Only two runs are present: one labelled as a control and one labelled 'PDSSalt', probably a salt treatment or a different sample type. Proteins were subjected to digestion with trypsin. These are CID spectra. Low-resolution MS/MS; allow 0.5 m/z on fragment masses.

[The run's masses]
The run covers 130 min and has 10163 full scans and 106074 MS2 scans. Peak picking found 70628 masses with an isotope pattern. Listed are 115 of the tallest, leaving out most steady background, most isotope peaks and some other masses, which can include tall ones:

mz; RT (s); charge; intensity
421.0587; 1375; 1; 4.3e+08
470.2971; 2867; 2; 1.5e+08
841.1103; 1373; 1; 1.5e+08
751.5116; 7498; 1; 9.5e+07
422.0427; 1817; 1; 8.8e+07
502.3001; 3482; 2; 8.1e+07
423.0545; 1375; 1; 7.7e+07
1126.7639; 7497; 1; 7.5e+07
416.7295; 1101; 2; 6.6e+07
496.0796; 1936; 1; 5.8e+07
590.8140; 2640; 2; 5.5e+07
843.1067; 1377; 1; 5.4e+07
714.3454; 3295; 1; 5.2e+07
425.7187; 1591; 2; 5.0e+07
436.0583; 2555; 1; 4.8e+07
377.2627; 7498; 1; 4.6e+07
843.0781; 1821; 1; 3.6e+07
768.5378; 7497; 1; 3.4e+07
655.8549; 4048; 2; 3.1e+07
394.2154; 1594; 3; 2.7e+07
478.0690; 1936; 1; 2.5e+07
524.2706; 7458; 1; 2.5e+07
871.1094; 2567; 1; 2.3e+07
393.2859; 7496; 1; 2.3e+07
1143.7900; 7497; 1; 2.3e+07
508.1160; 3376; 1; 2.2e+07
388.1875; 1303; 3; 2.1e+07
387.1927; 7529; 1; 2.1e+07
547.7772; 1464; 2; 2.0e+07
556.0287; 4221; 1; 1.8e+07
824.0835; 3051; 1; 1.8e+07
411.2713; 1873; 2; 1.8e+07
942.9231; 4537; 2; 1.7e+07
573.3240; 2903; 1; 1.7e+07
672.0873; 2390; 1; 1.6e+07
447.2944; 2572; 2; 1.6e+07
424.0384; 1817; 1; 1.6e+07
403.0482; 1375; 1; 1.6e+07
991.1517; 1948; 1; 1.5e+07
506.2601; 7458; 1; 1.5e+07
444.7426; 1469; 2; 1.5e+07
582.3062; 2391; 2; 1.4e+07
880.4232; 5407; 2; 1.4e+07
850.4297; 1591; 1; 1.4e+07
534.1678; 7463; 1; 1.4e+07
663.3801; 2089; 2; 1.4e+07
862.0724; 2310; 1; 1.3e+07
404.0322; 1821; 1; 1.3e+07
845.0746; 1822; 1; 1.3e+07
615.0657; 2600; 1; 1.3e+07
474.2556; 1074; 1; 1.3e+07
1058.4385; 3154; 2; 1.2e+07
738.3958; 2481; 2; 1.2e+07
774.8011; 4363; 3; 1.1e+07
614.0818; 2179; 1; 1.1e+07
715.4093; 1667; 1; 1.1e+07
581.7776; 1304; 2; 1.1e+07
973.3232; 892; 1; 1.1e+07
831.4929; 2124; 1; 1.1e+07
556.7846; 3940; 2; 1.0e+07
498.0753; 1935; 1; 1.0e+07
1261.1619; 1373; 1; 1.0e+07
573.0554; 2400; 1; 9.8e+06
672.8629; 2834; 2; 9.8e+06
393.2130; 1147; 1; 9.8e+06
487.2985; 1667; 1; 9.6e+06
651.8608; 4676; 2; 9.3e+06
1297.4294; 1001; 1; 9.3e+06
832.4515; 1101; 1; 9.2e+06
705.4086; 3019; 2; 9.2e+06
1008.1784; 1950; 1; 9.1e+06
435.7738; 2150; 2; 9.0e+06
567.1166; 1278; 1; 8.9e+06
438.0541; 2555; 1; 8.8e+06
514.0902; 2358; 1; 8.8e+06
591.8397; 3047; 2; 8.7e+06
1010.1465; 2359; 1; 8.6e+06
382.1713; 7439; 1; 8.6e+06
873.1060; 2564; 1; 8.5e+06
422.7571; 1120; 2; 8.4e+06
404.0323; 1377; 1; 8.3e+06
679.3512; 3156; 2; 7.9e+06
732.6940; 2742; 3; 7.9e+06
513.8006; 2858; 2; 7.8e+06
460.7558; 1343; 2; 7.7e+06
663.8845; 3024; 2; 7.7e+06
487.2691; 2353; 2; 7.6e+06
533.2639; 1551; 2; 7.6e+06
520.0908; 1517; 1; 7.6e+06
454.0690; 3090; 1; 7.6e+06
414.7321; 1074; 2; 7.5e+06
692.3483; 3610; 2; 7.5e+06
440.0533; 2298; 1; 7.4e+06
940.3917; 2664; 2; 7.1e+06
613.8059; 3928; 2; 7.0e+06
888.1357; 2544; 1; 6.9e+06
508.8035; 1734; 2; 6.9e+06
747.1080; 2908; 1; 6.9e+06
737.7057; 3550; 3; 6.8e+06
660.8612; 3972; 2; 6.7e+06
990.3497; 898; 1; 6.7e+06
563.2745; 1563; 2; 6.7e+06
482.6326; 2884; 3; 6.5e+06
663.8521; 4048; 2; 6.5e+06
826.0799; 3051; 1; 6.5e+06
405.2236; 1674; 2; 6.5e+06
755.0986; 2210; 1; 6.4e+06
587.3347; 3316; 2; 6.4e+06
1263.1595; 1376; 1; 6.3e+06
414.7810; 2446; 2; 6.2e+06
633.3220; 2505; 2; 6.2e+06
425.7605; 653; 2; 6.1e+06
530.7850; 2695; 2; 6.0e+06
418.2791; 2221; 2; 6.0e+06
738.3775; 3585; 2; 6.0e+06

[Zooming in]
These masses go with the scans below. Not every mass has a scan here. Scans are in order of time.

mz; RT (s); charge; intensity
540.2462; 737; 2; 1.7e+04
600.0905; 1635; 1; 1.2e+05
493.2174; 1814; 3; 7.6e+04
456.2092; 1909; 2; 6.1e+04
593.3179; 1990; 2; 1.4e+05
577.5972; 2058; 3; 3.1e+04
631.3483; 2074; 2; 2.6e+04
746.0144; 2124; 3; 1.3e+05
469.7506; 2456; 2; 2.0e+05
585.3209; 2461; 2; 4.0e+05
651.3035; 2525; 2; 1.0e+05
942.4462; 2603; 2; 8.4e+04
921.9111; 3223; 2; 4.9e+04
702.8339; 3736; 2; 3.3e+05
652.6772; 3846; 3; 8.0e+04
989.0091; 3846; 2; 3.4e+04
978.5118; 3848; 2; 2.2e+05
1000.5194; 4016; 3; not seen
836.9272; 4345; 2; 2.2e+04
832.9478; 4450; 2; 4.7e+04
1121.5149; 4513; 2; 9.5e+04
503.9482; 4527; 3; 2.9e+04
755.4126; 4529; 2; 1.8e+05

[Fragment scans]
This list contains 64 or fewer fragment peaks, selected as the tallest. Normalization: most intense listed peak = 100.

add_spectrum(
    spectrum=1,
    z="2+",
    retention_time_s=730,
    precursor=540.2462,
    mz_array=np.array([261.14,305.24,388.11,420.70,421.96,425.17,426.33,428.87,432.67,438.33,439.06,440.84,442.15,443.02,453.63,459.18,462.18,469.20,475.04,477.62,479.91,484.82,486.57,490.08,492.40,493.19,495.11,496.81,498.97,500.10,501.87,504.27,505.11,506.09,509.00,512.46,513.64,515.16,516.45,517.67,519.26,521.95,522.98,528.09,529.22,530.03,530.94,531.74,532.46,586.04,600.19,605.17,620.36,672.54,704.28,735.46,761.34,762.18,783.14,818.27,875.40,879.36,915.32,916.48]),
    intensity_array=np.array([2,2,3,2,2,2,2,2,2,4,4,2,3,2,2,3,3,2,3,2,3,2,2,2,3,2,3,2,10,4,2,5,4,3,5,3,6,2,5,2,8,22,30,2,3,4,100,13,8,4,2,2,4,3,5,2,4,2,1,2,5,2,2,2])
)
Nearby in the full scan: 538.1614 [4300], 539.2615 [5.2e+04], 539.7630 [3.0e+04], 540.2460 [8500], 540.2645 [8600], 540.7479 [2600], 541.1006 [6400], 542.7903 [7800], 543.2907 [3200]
Best match: GFGGGGGAGGGGGSK
Estimated probability: 99%
Ion assignments: y6 = 462.18, y7 = 519.26, precursor-H2O++ = 530.94, b9-H2O = 600.19, y13 = 875.40, b14-H2O = 915.32, b14-H2O isotope = 916.48

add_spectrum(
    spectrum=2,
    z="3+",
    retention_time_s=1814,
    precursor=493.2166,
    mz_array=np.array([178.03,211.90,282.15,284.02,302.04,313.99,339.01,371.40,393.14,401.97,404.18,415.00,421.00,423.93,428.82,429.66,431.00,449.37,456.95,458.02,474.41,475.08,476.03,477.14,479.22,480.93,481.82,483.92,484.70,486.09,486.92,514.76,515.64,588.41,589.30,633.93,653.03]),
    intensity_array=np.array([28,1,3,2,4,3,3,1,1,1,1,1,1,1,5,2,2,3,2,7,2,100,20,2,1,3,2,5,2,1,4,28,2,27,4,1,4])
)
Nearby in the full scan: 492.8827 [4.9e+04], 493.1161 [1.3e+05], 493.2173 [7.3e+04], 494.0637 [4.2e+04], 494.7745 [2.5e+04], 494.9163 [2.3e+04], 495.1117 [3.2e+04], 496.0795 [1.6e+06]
Best match: DGEFGDDSERPPR selected as M+1
Estimated probability: 99%
Ion assignments: b3 = 302.04, y7++ = 428.82, y9++ = 514.76, y10++ = 588.41, y11++ = 653.03

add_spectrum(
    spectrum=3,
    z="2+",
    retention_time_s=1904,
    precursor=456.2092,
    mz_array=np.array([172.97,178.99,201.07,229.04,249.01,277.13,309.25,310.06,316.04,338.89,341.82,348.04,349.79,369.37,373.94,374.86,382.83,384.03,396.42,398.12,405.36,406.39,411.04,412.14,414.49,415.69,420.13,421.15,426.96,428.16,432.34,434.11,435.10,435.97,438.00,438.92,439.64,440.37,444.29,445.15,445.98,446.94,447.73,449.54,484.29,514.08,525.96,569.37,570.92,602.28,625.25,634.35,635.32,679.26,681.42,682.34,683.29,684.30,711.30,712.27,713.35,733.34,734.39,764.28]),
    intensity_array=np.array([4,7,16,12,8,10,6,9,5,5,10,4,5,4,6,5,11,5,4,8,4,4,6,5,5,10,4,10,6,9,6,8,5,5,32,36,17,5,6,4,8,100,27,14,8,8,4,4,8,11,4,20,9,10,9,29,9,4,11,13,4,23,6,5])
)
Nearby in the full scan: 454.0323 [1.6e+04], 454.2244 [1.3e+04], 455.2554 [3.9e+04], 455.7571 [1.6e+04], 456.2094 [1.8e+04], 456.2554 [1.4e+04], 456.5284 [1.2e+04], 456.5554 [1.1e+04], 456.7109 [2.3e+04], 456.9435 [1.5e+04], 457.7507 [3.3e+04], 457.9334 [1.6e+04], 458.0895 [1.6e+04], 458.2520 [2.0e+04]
Best match: KAPTGFMC[Carbamidomethyl]
Estimated probability: 90%
Ion assignments: y1 = 178.99, y2 = 310.06, b4 = 398.12, y3-H2O = 438.92, precursor-H2O++ = 446.94, y4 = 514.08, b6 = 602.28, y6 = 712.27, y6 isotope = 713.35, b7 = 733.34, b7 isotope = 734.39

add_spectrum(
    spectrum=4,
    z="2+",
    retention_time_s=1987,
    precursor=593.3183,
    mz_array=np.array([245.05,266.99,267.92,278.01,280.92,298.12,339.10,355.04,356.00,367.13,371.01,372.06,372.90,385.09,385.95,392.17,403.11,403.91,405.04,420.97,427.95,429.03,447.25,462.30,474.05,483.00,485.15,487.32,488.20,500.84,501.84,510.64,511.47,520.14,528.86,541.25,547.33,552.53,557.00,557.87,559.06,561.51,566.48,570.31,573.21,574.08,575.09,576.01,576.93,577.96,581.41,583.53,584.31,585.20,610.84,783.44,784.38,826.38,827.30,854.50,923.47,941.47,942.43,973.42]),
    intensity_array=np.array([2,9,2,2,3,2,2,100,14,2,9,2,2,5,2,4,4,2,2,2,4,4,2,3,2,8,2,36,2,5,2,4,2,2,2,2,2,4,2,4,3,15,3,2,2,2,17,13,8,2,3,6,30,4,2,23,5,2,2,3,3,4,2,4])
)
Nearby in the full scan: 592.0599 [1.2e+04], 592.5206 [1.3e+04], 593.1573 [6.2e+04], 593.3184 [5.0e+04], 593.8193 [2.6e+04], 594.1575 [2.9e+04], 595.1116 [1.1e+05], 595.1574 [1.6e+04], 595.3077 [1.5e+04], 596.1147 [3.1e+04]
Best match: M[Oxidation]PSAPAGAGALVK
Estimated probability: 99%
Ion assignments: b4-H2O = 385.09, y9++ = 392.17, b4 = 403.11, y5 = 487.32, y5 isotope = 488.20, precursor-H2O++ = 584.31, y9 = 783.44, y9 isotope = 784.38, b10 = 827.30, y10 = 854.50, y11-H2O = 923.47, y11 = 941.47, y11 isotope = 942.43

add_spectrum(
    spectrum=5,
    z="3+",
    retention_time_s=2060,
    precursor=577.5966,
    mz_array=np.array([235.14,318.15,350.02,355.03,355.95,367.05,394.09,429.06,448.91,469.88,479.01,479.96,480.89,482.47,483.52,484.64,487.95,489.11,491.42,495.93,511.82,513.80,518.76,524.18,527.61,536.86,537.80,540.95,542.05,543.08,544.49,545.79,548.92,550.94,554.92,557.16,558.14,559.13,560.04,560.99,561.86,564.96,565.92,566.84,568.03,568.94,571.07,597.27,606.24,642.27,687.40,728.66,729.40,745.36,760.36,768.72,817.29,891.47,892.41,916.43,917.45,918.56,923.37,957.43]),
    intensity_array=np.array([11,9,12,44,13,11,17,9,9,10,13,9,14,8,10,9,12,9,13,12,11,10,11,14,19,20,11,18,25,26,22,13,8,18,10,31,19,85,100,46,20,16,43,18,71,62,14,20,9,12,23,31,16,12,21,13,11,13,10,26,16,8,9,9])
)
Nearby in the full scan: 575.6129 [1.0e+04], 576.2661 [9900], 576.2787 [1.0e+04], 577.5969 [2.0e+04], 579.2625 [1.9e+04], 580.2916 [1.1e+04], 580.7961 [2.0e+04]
Best match: GHYPSADEYLNHAEK
Estimated probability: 95%
Ion assignments: b5-H2O = 524.18, y9++ = 560.04, y12++ = 687.40, b13++ = 728.66

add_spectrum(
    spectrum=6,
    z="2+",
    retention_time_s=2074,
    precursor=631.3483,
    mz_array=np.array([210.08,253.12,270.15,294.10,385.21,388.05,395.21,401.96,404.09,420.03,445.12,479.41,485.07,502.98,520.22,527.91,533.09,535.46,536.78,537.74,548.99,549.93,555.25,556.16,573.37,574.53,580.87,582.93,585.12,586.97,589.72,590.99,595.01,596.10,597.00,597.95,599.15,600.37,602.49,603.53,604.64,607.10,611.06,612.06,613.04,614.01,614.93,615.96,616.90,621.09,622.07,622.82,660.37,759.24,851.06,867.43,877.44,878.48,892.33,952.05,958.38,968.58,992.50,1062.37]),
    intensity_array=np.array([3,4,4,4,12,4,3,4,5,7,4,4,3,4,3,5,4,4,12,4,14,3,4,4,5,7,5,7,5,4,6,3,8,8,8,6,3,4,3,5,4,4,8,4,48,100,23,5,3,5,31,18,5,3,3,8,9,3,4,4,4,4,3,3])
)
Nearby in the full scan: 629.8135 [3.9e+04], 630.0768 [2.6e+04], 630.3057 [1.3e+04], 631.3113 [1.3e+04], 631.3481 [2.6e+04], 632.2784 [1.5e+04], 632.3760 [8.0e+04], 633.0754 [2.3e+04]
Best match: LRDPTGQVTFK
Estimated probability: 99%
Ion assignments: b2-NH3 = 253.12, b2 = 270.15, y2 = 294.10, b3 = 385.21, y3 = 395.21, b8 = 867.43, y8 = 877.44, y8 isotope = 878.48, b9 = 968.58, y9 = 992.50

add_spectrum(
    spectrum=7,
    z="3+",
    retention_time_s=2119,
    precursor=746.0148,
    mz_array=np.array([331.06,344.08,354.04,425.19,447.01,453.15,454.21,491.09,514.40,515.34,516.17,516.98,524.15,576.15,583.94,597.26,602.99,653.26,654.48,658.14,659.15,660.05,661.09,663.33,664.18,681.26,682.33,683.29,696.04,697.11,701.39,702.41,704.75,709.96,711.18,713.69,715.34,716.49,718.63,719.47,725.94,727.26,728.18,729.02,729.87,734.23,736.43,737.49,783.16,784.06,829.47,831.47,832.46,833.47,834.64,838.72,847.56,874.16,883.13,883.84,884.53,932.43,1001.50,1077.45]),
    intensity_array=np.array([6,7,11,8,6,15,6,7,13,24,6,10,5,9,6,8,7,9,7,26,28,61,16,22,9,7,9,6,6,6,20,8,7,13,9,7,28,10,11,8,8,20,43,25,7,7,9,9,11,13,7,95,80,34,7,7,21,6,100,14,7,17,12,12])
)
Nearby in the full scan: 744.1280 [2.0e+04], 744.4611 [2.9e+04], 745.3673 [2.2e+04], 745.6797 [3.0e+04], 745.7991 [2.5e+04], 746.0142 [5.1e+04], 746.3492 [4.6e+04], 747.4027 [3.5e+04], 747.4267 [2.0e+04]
Best match: EGGQVAQEEDLHQVPQEEGR selected as M+1
Estimated probability: 90%
Ion assignments: b4-H2O = 354.04, b5-H2O = 453.15, b6-H2O = 524.15, b7-NH3 = 653.26, y12-H2O++ = 709.96, y6 = 715.34, y6 isotope = 716.49, y14++ = 847.56, y15++ = 883.13, y16++ = 932.43

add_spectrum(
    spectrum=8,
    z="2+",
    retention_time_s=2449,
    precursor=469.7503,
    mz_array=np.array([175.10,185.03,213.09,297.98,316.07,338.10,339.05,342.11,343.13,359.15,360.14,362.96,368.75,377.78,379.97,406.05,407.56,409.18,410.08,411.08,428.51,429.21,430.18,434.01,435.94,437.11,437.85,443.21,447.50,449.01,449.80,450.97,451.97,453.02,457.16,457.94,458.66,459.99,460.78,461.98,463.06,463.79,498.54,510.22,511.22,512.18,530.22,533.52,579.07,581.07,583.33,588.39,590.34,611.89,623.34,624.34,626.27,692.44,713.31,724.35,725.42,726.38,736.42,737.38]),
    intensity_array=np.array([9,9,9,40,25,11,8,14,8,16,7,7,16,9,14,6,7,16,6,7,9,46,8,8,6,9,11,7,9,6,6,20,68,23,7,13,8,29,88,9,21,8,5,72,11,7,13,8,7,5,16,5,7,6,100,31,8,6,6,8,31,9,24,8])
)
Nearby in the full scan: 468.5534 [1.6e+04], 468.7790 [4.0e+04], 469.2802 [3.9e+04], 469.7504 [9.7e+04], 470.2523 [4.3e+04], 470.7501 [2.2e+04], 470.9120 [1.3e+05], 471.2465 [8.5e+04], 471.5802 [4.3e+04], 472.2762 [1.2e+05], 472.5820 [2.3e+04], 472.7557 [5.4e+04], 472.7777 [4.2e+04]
Best match: DSIITAYR
Estimated probability: 99%
Ion assignments: y1 = 175.10, b2-H2O = 185.03, b3 = 316.07, y2 = 338.10, y6++ = 368.75, y3 = 409.18, y3 isotope = 410.08, b4 = 429.21, b4 isotope = 430.18, precursor-H2O++ = 460.78, y4 = 510.22, y4 isotope = 511.22, b5 = 530.22, b6-H2O = 583.33, y5 = 623.34, y5 isotope = 624.34, y6 = 736.42, y6 isotope = 737.38

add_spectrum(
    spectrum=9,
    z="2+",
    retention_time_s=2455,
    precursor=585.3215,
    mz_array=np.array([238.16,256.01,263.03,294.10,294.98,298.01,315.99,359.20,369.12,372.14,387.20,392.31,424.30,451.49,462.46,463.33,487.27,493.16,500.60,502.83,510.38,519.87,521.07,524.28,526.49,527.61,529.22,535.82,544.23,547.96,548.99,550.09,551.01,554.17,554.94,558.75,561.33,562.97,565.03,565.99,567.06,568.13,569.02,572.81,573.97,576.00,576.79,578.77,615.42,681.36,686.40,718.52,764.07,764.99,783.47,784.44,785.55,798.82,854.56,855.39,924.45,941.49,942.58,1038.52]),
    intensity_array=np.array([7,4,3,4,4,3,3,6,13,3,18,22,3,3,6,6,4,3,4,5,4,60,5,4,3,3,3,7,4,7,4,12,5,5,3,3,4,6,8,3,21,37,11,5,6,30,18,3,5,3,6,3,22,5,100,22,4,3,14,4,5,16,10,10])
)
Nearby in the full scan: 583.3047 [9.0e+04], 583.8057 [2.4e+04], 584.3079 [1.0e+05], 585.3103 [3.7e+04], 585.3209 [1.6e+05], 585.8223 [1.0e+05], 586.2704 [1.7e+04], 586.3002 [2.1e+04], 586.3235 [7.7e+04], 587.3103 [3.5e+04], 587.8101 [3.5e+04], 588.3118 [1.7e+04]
Relative to scan 4, the neutral mass is about 15.99 Da lighter. Recurring here: scan 4's y5, y9, y9++, y10 and y11. Shifted by that mass: scan 4's b4 to 387.20.
Best match: MPSAPAGAGALVK
Estimated probability: 99%
Ion assignments: b4-H2O = 369.12, b4 = 387.20, y9++ = 392.31, y5 = 487.27, y12++ = 519.87, precursor-H2O++ = 576.00, y7 = 615.42, y8 = 686.40, y9 = 783.47, y9 isotope = 784.44, y10 = 854.56, y10 isotope = 855.39, b11 = 924.45, y11 = 941.49, y11 isotope = 942.58, y12 = 1038.52

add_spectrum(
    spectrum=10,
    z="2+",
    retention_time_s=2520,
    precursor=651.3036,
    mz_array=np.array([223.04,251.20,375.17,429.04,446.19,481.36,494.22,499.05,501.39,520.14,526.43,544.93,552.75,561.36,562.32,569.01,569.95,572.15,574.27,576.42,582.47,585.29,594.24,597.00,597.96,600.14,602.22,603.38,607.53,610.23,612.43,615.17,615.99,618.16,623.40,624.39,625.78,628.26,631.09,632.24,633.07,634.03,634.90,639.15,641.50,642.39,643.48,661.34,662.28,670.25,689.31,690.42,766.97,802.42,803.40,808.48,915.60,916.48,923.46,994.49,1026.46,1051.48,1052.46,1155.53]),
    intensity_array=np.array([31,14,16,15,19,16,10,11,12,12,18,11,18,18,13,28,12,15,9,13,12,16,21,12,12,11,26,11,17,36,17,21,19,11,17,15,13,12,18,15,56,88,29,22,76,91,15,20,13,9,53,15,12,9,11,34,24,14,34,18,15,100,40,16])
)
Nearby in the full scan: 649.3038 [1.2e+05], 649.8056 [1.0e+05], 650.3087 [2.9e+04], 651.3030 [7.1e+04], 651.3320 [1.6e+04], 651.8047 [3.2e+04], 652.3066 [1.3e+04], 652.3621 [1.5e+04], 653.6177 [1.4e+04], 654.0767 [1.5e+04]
Best match: SYGADFSQAVEK
Estimated probability: 99%
Ion assignments: a2 = 223.04, b2 = 251.20, y3 = 375.17, y4 = 446.19, b5 = 494.22, y10++ = 526.43, y5 = 574.27, precursor-H2O++ = 642.39, y6 = 661.34, y7 = 808.48, y8 = 923.46, y9 = 994.49, b10 = 1026.46, y10 = 1051.48, y10 isotope = 1052.46, b11 = 1155.53

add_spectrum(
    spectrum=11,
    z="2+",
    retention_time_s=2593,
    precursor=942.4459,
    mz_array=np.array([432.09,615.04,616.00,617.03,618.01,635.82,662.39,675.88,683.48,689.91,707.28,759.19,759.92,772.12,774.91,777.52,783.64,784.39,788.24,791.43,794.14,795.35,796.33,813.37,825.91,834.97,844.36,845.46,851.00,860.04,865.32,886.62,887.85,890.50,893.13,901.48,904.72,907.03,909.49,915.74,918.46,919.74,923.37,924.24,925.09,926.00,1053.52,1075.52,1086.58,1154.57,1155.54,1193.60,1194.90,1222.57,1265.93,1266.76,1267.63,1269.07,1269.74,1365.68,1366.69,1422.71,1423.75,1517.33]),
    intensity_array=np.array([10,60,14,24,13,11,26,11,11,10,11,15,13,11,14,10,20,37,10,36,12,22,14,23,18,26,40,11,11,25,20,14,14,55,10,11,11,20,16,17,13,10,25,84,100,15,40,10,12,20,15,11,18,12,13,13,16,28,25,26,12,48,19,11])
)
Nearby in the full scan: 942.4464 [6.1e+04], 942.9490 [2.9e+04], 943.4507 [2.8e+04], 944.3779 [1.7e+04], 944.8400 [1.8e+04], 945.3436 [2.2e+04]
Best match: ESTGSGPNTYVETETLAK
Estimated probability: 99%
Ion assignments: y6 = 662.39, y12++ = 683.48, y7 = 791.43, b9-H2O = 813.37, y8 = 890.50, y9 = 1053.52, b11-H2O = 1075.52, y10 = 1154.57, y10 isotope = 1155.54, b12 = 1222.57, y12 = 1365.68, y12 isotope = 1366.69, y13 = 1422.71, y13 isotope = 1423.75

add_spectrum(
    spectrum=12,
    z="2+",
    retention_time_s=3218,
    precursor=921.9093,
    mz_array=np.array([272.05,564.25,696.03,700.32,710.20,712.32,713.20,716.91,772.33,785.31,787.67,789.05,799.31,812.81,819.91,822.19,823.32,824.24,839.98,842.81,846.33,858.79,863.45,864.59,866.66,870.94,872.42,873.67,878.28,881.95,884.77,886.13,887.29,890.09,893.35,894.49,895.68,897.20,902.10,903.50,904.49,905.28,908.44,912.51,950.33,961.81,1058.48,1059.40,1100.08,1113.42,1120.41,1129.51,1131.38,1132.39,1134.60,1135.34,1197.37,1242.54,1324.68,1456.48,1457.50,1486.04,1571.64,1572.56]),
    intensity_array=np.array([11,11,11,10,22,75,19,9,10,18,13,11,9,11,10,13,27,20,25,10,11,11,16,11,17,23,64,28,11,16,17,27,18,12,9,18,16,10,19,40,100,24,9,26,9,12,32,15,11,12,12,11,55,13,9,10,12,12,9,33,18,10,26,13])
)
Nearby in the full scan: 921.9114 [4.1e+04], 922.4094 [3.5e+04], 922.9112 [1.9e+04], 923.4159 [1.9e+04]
Best match: AAVDEDLAEGC[Carbamidomethyl]PDLDPR
Estimated probability: 99%
Ion assignments: y2 = 272.05, y6 = 712.32, y6 isotope = 713.20, b8 = 785.31, y7 = 872.42, y9 = 1058.48, y9 isotope = 1059.40, b11-H2O = 1113.42, y10 = 1129.51, b11 = 1131.38, b11 isotope = 1132.39, y11 = 1242.54, b14 = 1456.48, b14 isotope = 1457.50, b15 = 1571.64, b15 isotope = 1572.56

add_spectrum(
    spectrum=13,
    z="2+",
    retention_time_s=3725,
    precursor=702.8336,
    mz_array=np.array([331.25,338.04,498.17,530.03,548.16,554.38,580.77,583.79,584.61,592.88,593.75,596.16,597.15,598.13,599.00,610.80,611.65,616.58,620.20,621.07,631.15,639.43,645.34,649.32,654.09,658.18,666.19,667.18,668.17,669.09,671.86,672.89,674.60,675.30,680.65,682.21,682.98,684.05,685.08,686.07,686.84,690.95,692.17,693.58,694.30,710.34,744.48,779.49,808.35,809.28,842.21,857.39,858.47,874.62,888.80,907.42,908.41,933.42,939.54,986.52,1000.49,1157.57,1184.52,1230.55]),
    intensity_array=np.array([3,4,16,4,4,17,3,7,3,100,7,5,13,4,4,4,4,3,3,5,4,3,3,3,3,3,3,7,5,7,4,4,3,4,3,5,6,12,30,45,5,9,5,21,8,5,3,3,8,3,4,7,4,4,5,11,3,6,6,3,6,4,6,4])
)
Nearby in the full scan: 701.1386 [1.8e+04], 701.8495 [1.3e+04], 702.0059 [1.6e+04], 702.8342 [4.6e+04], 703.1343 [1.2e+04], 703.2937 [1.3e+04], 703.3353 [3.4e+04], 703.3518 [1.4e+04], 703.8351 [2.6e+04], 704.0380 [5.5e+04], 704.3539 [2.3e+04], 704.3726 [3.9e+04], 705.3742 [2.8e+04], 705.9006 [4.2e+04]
Best match: GYPTEFLVC[Carbamidomethyl]YR
Estimated probability: 99%
Ion assignments: y2 = 338.04, y3 = 498.17, b5 = 548.16, y9++ = 592.88, y4 = 597.15, y4 isotope = 598.13, precursor-H2O++ = 693.58, y5 = 710.34, b7 = 808.35, b7 isotope = 809.28, y6 = 857.39, y6 isotope = 858.47, b8 = 907.42, b8 isotope = 908.41, y7 = 986.52, y9 = 1184.52, b10 = 1230.55

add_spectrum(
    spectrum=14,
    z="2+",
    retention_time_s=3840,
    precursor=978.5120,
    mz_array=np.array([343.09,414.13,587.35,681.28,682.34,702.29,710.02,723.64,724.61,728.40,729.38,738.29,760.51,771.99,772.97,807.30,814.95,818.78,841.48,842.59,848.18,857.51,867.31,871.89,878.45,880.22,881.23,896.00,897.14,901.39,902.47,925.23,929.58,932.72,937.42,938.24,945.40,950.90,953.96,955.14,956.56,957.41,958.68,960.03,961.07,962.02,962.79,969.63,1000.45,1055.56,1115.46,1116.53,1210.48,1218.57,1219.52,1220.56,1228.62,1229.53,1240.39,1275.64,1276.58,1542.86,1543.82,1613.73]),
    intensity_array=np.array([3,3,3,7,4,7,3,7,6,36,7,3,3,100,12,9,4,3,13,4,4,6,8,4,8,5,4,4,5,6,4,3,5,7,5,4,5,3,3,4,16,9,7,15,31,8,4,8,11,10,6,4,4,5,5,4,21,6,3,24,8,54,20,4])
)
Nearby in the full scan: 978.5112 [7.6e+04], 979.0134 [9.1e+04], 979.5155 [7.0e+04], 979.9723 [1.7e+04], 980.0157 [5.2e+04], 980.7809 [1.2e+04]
Best match: EAAAAPGLGYVDLPNTQIR
Estimated probability: 99%
Ion assignments: b4 = 343.09, b5 = 414.13, b8 = 681.28, b8 isotope = 682.34, y6 = 728.40, y6 isotope = 729.38, b9 = 738.29, y14++ = 771.99, y15++ = 807.30, y7 = 841.48, y7 isotope = 842.59, y17++ = 878.45, b10 = 901.39, b10 isotope = 902.47, y8 = 956.56, y8 isotope = 957.41, precursor-H2O++ = 969.63, b11 = 1000.45, y9 = 1055.56, b12 = 1115.46, b12 isotope = 1116.53, y10 = 1218.57, b13 = 1228.62, b13 isotope = 1229.53, y11 = 1275.64, y11 isotope = 1276.58, y14 = 1542.86, y14 isotope = 1543.82

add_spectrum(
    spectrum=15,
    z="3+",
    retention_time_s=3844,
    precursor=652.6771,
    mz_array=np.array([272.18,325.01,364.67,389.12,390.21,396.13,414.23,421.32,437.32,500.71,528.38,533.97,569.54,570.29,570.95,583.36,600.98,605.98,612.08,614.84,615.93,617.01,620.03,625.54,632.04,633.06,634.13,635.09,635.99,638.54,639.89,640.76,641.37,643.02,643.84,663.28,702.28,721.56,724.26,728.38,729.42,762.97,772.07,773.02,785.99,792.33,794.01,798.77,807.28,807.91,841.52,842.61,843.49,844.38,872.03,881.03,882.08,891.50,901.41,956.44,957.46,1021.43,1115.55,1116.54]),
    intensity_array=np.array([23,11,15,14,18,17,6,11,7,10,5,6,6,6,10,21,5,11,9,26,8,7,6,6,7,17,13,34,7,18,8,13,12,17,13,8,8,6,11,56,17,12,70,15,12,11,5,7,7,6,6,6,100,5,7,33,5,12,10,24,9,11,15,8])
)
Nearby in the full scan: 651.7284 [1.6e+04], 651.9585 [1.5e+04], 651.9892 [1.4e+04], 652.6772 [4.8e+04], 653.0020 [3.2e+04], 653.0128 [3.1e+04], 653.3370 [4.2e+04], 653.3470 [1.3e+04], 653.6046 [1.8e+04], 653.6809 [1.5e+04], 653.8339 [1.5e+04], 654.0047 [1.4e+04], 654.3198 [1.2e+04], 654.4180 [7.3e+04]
Same neutral mass as scan 14, at another charge and at about the same time. Recurring here: scan 14's b5, b10, b12, y6, y7, y8, y14++ and y15++.
Best match: EAAAAPGLGYVDLPNTQIR
Estimated probability: 90%
Ion assignments: b3 = 272.18, y6++ = 364.67, b5-H2O = 396.13, b5 = 414.23, y7++ = 421.32, b11++ = 500.71, y9++ = 528.38, y10-H2O++ = 600.98, b13-H2O++ = 605.98, b13++ = 614.84, y11++ = 638.54, b14++ or b8-H2O = 663.28, y6 = 728.38, y6 isotope = 729.42, y14++ = 772.07, y15++ = 807.28, y7 = 841.52, b18++ = 891.50, b10 = 901.41, y8 = 956.44, y8 isotope = 957.46, b12 = 1115.55, b12 isotope = 1116.54

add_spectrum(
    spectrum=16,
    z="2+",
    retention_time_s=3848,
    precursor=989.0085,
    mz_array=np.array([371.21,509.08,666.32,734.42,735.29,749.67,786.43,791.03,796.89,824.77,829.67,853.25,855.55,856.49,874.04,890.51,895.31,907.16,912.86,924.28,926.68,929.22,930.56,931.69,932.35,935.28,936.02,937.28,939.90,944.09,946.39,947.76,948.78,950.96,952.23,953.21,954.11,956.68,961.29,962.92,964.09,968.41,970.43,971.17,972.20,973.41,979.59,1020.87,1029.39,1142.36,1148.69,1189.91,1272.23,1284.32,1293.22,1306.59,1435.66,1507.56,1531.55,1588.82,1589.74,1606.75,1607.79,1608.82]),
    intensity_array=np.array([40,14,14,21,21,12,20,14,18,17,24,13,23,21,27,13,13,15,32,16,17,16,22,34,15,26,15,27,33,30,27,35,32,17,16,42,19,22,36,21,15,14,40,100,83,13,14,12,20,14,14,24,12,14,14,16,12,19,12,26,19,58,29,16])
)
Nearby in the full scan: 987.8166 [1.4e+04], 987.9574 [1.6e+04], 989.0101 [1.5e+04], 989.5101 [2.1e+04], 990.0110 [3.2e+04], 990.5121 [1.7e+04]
Best match: TQVTIEYLNEGGAMVPVR
Estimated probability: 90%
Ion assignments: y3 = 371.21, y8 = 786.43, b8-H2O = 930.56, y10 = 1029.39, y11 = 1142.36, b14 = 1507.56, b15-H2O = 1588.82, b15 = 1606.75, b15 isotope = 1607.79

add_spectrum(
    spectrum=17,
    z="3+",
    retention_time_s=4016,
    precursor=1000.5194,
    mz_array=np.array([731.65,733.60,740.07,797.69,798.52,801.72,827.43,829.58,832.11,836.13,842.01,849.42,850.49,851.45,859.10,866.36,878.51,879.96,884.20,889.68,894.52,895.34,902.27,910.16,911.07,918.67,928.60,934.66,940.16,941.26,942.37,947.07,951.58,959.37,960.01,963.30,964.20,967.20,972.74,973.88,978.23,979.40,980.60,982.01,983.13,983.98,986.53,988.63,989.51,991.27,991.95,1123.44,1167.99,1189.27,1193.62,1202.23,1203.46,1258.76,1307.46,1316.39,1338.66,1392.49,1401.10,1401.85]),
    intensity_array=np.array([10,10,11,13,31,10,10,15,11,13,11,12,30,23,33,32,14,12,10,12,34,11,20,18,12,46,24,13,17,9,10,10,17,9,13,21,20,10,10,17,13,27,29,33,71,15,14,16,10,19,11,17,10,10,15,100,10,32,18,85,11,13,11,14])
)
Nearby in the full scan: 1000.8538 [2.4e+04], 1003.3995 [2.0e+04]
Best match: VVGIDLGTTNSAVAAMEGGKPTIVTNAEGAR
Estimated probability: 60%
Other contenders: other (40%)
Ion assignments: y25++ = 1202.23, y26++ = 1258.76, y27++ = 1316.39

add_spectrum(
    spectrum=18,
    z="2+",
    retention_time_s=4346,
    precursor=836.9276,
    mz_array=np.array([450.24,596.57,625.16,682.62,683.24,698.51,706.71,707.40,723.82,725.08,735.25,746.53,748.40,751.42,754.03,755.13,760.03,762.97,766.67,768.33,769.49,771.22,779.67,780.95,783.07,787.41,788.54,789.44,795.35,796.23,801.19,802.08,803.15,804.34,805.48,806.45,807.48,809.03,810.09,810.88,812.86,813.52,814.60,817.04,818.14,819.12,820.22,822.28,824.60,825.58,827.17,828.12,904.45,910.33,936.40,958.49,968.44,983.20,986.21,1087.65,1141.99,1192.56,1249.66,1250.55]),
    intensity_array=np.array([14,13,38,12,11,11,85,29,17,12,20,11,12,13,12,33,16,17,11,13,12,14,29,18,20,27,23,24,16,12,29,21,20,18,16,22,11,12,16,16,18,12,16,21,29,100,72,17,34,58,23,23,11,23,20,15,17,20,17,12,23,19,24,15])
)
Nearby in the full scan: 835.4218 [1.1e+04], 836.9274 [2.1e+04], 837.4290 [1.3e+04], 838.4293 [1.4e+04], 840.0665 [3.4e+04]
Best match: LFYGPQGPYSLFAGR
Estimated probability: 90%
Ion assignments: y4 = 450.24, y12++ = 625.16, y13++ or b6 = 706.71, y7 = 813.52, y8 = 910.33, y11 = 1192.56, y12 = 1249.66, y12 isotope = 1250.55

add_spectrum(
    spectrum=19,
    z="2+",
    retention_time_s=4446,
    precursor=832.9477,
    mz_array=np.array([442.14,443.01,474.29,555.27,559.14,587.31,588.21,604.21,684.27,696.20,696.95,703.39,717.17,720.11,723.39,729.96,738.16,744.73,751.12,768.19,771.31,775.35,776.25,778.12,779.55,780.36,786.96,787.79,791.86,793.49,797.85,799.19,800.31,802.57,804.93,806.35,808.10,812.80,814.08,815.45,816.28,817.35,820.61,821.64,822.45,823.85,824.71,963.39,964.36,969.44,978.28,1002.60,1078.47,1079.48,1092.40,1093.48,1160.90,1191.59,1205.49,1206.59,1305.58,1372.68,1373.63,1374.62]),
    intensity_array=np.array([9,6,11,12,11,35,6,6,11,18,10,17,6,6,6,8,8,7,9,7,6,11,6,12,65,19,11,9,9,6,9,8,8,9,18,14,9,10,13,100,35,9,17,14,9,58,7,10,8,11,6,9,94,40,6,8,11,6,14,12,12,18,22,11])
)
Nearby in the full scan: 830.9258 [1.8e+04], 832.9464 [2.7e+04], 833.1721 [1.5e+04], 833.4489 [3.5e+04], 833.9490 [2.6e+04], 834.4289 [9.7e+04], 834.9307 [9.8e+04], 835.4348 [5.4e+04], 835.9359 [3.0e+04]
Best match: IFVGGLPTALTDGEFK
Estimated probability: 70%
Other contenders: other (30%)
Ion assignments: b5 = 474.29, b6 = 587.31, b6 isotope = 588.21, b7 = 684.27, y6 = 696.20, precursor-H2O++ = 823.85, y9-H2O = 963.39, b10 = 969.44, y10 = 1078.47, y10 isotope = 1079.48, y11 = 1191.59, y13 = 1305.58

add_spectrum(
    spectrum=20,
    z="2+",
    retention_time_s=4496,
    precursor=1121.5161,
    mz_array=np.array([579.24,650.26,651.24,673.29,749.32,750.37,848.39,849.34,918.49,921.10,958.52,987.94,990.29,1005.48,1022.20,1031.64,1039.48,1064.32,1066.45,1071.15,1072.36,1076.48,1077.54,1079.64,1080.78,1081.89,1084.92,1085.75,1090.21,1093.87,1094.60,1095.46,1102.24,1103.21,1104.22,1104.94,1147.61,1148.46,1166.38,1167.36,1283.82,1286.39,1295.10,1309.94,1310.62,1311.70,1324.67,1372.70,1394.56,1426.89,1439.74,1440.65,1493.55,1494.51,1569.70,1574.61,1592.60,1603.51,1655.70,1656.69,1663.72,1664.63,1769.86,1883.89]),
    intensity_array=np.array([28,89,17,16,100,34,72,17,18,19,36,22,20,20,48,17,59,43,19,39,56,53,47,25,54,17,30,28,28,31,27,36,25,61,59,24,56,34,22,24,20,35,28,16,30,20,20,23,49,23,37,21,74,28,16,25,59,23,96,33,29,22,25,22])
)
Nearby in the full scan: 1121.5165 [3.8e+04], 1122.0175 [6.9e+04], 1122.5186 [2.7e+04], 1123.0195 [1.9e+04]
Best match: GSDVDISEEYADLVVASEESK
Estimated probability: 99%
Ion assignments: y5 = 579.24, y6 = 650.26, y6 isotope = 651.24, y7 = 749.32, y7 isotope = 750.37, y8 = 848.39, y8 isotope = 849.34, y10 = 1076.48, b10 = 1095.46, y11 = 1147.61, y11 isotope = 1148.46, b11 = 1166.38, y12 = 1310.62, y12 isotope = 1311.70, b13 = 1394.56, y13 = 1439.74, y13 isotope = 1440.65, b14 = 1493.55, b14 isotope = 1494.51, b15-H2O = 1574.61, b15 = 1592.60, y15 = 1655.70, y15 isotope = 1656.69, b16 = 1663.72, b16 isotope = 1664.63, y17 = 1883.89

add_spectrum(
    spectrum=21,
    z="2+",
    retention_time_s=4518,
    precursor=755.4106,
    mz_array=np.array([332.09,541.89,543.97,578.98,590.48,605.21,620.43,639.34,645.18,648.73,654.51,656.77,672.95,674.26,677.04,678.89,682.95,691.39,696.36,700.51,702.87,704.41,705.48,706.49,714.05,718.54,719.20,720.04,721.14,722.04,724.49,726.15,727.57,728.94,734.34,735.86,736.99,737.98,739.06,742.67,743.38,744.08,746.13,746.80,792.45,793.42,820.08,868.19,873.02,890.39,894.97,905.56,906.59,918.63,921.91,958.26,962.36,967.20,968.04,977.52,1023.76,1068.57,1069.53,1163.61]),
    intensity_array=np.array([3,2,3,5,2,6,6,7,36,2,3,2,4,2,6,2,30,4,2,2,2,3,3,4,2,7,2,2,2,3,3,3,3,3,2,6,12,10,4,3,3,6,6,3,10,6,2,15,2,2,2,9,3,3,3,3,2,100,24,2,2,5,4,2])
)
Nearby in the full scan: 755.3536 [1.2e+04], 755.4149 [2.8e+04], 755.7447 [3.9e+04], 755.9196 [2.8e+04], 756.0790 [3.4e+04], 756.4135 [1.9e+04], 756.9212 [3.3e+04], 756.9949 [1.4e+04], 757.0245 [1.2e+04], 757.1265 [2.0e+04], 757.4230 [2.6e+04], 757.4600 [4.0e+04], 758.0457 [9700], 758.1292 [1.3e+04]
Best match: IAEQYITAFAALAK
Estimated probability: 40%
Other contenders: other (60%)
Ion assignments: b5 = 605.21, y6 = 620.43, y7 = 691.39, y8 = 792.45, y8 isotope = 793.42, b8 = 890.39, y9 = 905.56, y9 isotope = 906.59, y10 = 1068.57, y10 isotope = 1069.53

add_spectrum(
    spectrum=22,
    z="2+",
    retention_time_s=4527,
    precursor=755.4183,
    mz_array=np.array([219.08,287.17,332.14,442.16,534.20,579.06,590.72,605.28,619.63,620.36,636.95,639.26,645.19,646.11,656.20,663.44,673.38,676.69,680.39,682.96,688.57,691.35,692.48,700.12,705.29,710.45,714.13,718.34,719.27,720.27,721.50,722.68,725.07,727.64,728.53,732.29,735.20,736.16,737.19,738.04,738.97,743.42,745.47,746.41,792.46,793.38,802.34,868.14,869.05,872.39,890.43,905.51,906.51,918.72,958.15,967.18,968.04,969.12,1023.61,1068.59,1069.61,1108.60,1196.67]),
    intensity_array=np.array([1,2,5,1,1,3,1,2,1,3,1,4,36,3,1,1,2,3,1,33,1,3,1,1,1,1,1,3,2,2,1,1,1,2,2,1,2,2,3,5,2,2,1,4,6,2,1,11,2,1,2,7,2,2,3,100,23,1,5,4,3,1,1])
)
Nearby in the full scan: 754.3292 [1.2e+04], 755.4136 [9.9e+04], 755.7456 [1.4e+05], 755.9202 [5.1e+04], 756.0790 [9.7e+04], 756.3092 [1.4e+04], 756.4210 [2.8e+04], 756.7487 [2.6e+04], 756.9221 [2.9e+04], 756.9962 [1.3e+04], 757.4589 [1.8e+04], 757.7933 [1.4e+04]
Best match: IAEQYITAFAALAK
Estimated probability: 90%
Ion assignments: b5 = 605.28, y6 = 620.36, y7 = 691.35, y7 isotope = 692.48, b6 = 718.34, precursor-H2O++ = 746.41, y8 = 792.46, y8 isotope = 793.38, y9 = 905.51, y9 isotope = 906.51, y10 = 1068.59, y10 isotope = 1069.61

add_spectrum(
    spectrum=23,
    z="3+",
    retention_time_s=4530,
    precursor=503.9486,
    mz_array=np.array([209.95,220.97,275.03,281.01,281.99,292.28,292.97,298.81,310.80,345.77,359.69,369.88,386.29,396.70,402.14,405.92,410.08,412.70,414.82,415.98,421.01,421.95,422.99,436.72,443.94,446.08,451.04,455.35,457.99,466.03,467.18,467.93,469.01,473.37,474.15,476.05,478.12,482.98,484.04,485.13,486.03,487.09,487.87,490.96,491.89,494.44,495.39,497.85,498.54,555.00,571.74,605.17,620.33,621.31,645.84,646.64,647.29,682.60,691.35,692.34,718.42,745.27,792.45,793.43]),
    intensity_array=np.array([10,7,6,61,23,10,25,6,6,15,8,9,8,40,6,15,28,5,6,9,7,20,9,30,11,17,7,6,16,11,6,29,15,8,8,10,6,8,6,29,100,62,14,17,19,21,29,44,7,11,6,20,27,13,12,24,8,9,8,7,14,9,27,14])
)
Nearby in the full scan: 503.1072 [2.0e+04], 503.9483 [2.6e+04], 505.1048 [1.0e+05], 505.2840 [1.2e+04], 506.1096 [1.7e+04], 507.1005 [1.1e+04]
Same neutral mass as scan 22, at another charge and at about the same time. Shared peaks include scan 22's b5, b6, y6, y7 and y8.
Best match: IAEQYITAFAALAK
Estimated probability: 90%
Ion assignments: y6++ = 310.80, y8++ = 396.70, y4 = 402.14, b7++ = 410.08, y5-H2O = 455.35, y5 = 473.37, precursor-H2O+++ = 497.85, b10++ = 555.00, b5 = 605.17, y6 = 620.33, y6 isotope = 621.31, b13++ = 682.60, y7 = 691.35, b6 = 718.42, y8 = 792.45, y8 isotope = 793.43

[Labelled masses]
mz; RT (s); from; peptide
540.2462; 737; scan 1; GFGGGGGAGGGGGSK
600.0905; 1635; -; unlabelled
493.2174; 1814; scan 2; DGEFGDDSERPPR selected as M+1
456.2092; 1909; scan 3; KAPTGFMC[Carbamidomethyl]
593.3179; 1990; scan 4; M[Oxidation]PSAPAGAGALVK
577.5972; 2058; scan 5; GHYPSADEYLNHAEK
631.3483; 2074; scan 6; LRDPTGQVTFK
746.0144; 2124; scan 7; EGGQVAQEEDLHQVPQEEGR selected as M+1
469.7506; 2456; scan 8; DSIITAYR
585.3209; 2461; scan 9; MPSAPAGAGALVK
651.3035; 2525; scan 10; SYGADFSQAVEK
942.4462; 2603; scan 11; ESTGSGPNTYVETETLAK
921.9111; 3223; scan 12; AAVDEDLAEGC[Carbamidomethyl]PDLDPR
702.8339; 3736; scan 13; GYPTEFLVC[Carbamidomethyl]YR
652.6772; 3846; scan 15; EAAAAPGLGYVDLPNTQIR
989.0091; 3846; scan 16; TQVTIEYLNEGGAMVPVR
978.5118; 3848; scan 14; EAAAAPGLGYVDLPNTQIR
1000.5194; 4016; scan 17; VVGIDLGTTNSAVAAMEGGKPTIVTNAEGAR (uncertain)
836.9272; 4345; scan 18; LFYGPQGPYSLFAGR
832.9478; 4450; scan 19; IFVGGLPTALTDGEFK (uncertain)
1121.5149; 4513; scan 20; GSDVDISEEYADLVVASEESK
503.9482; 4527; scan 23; IAEQYITAFAALAK
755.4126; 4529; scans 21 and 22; IAEQYITAFAALAK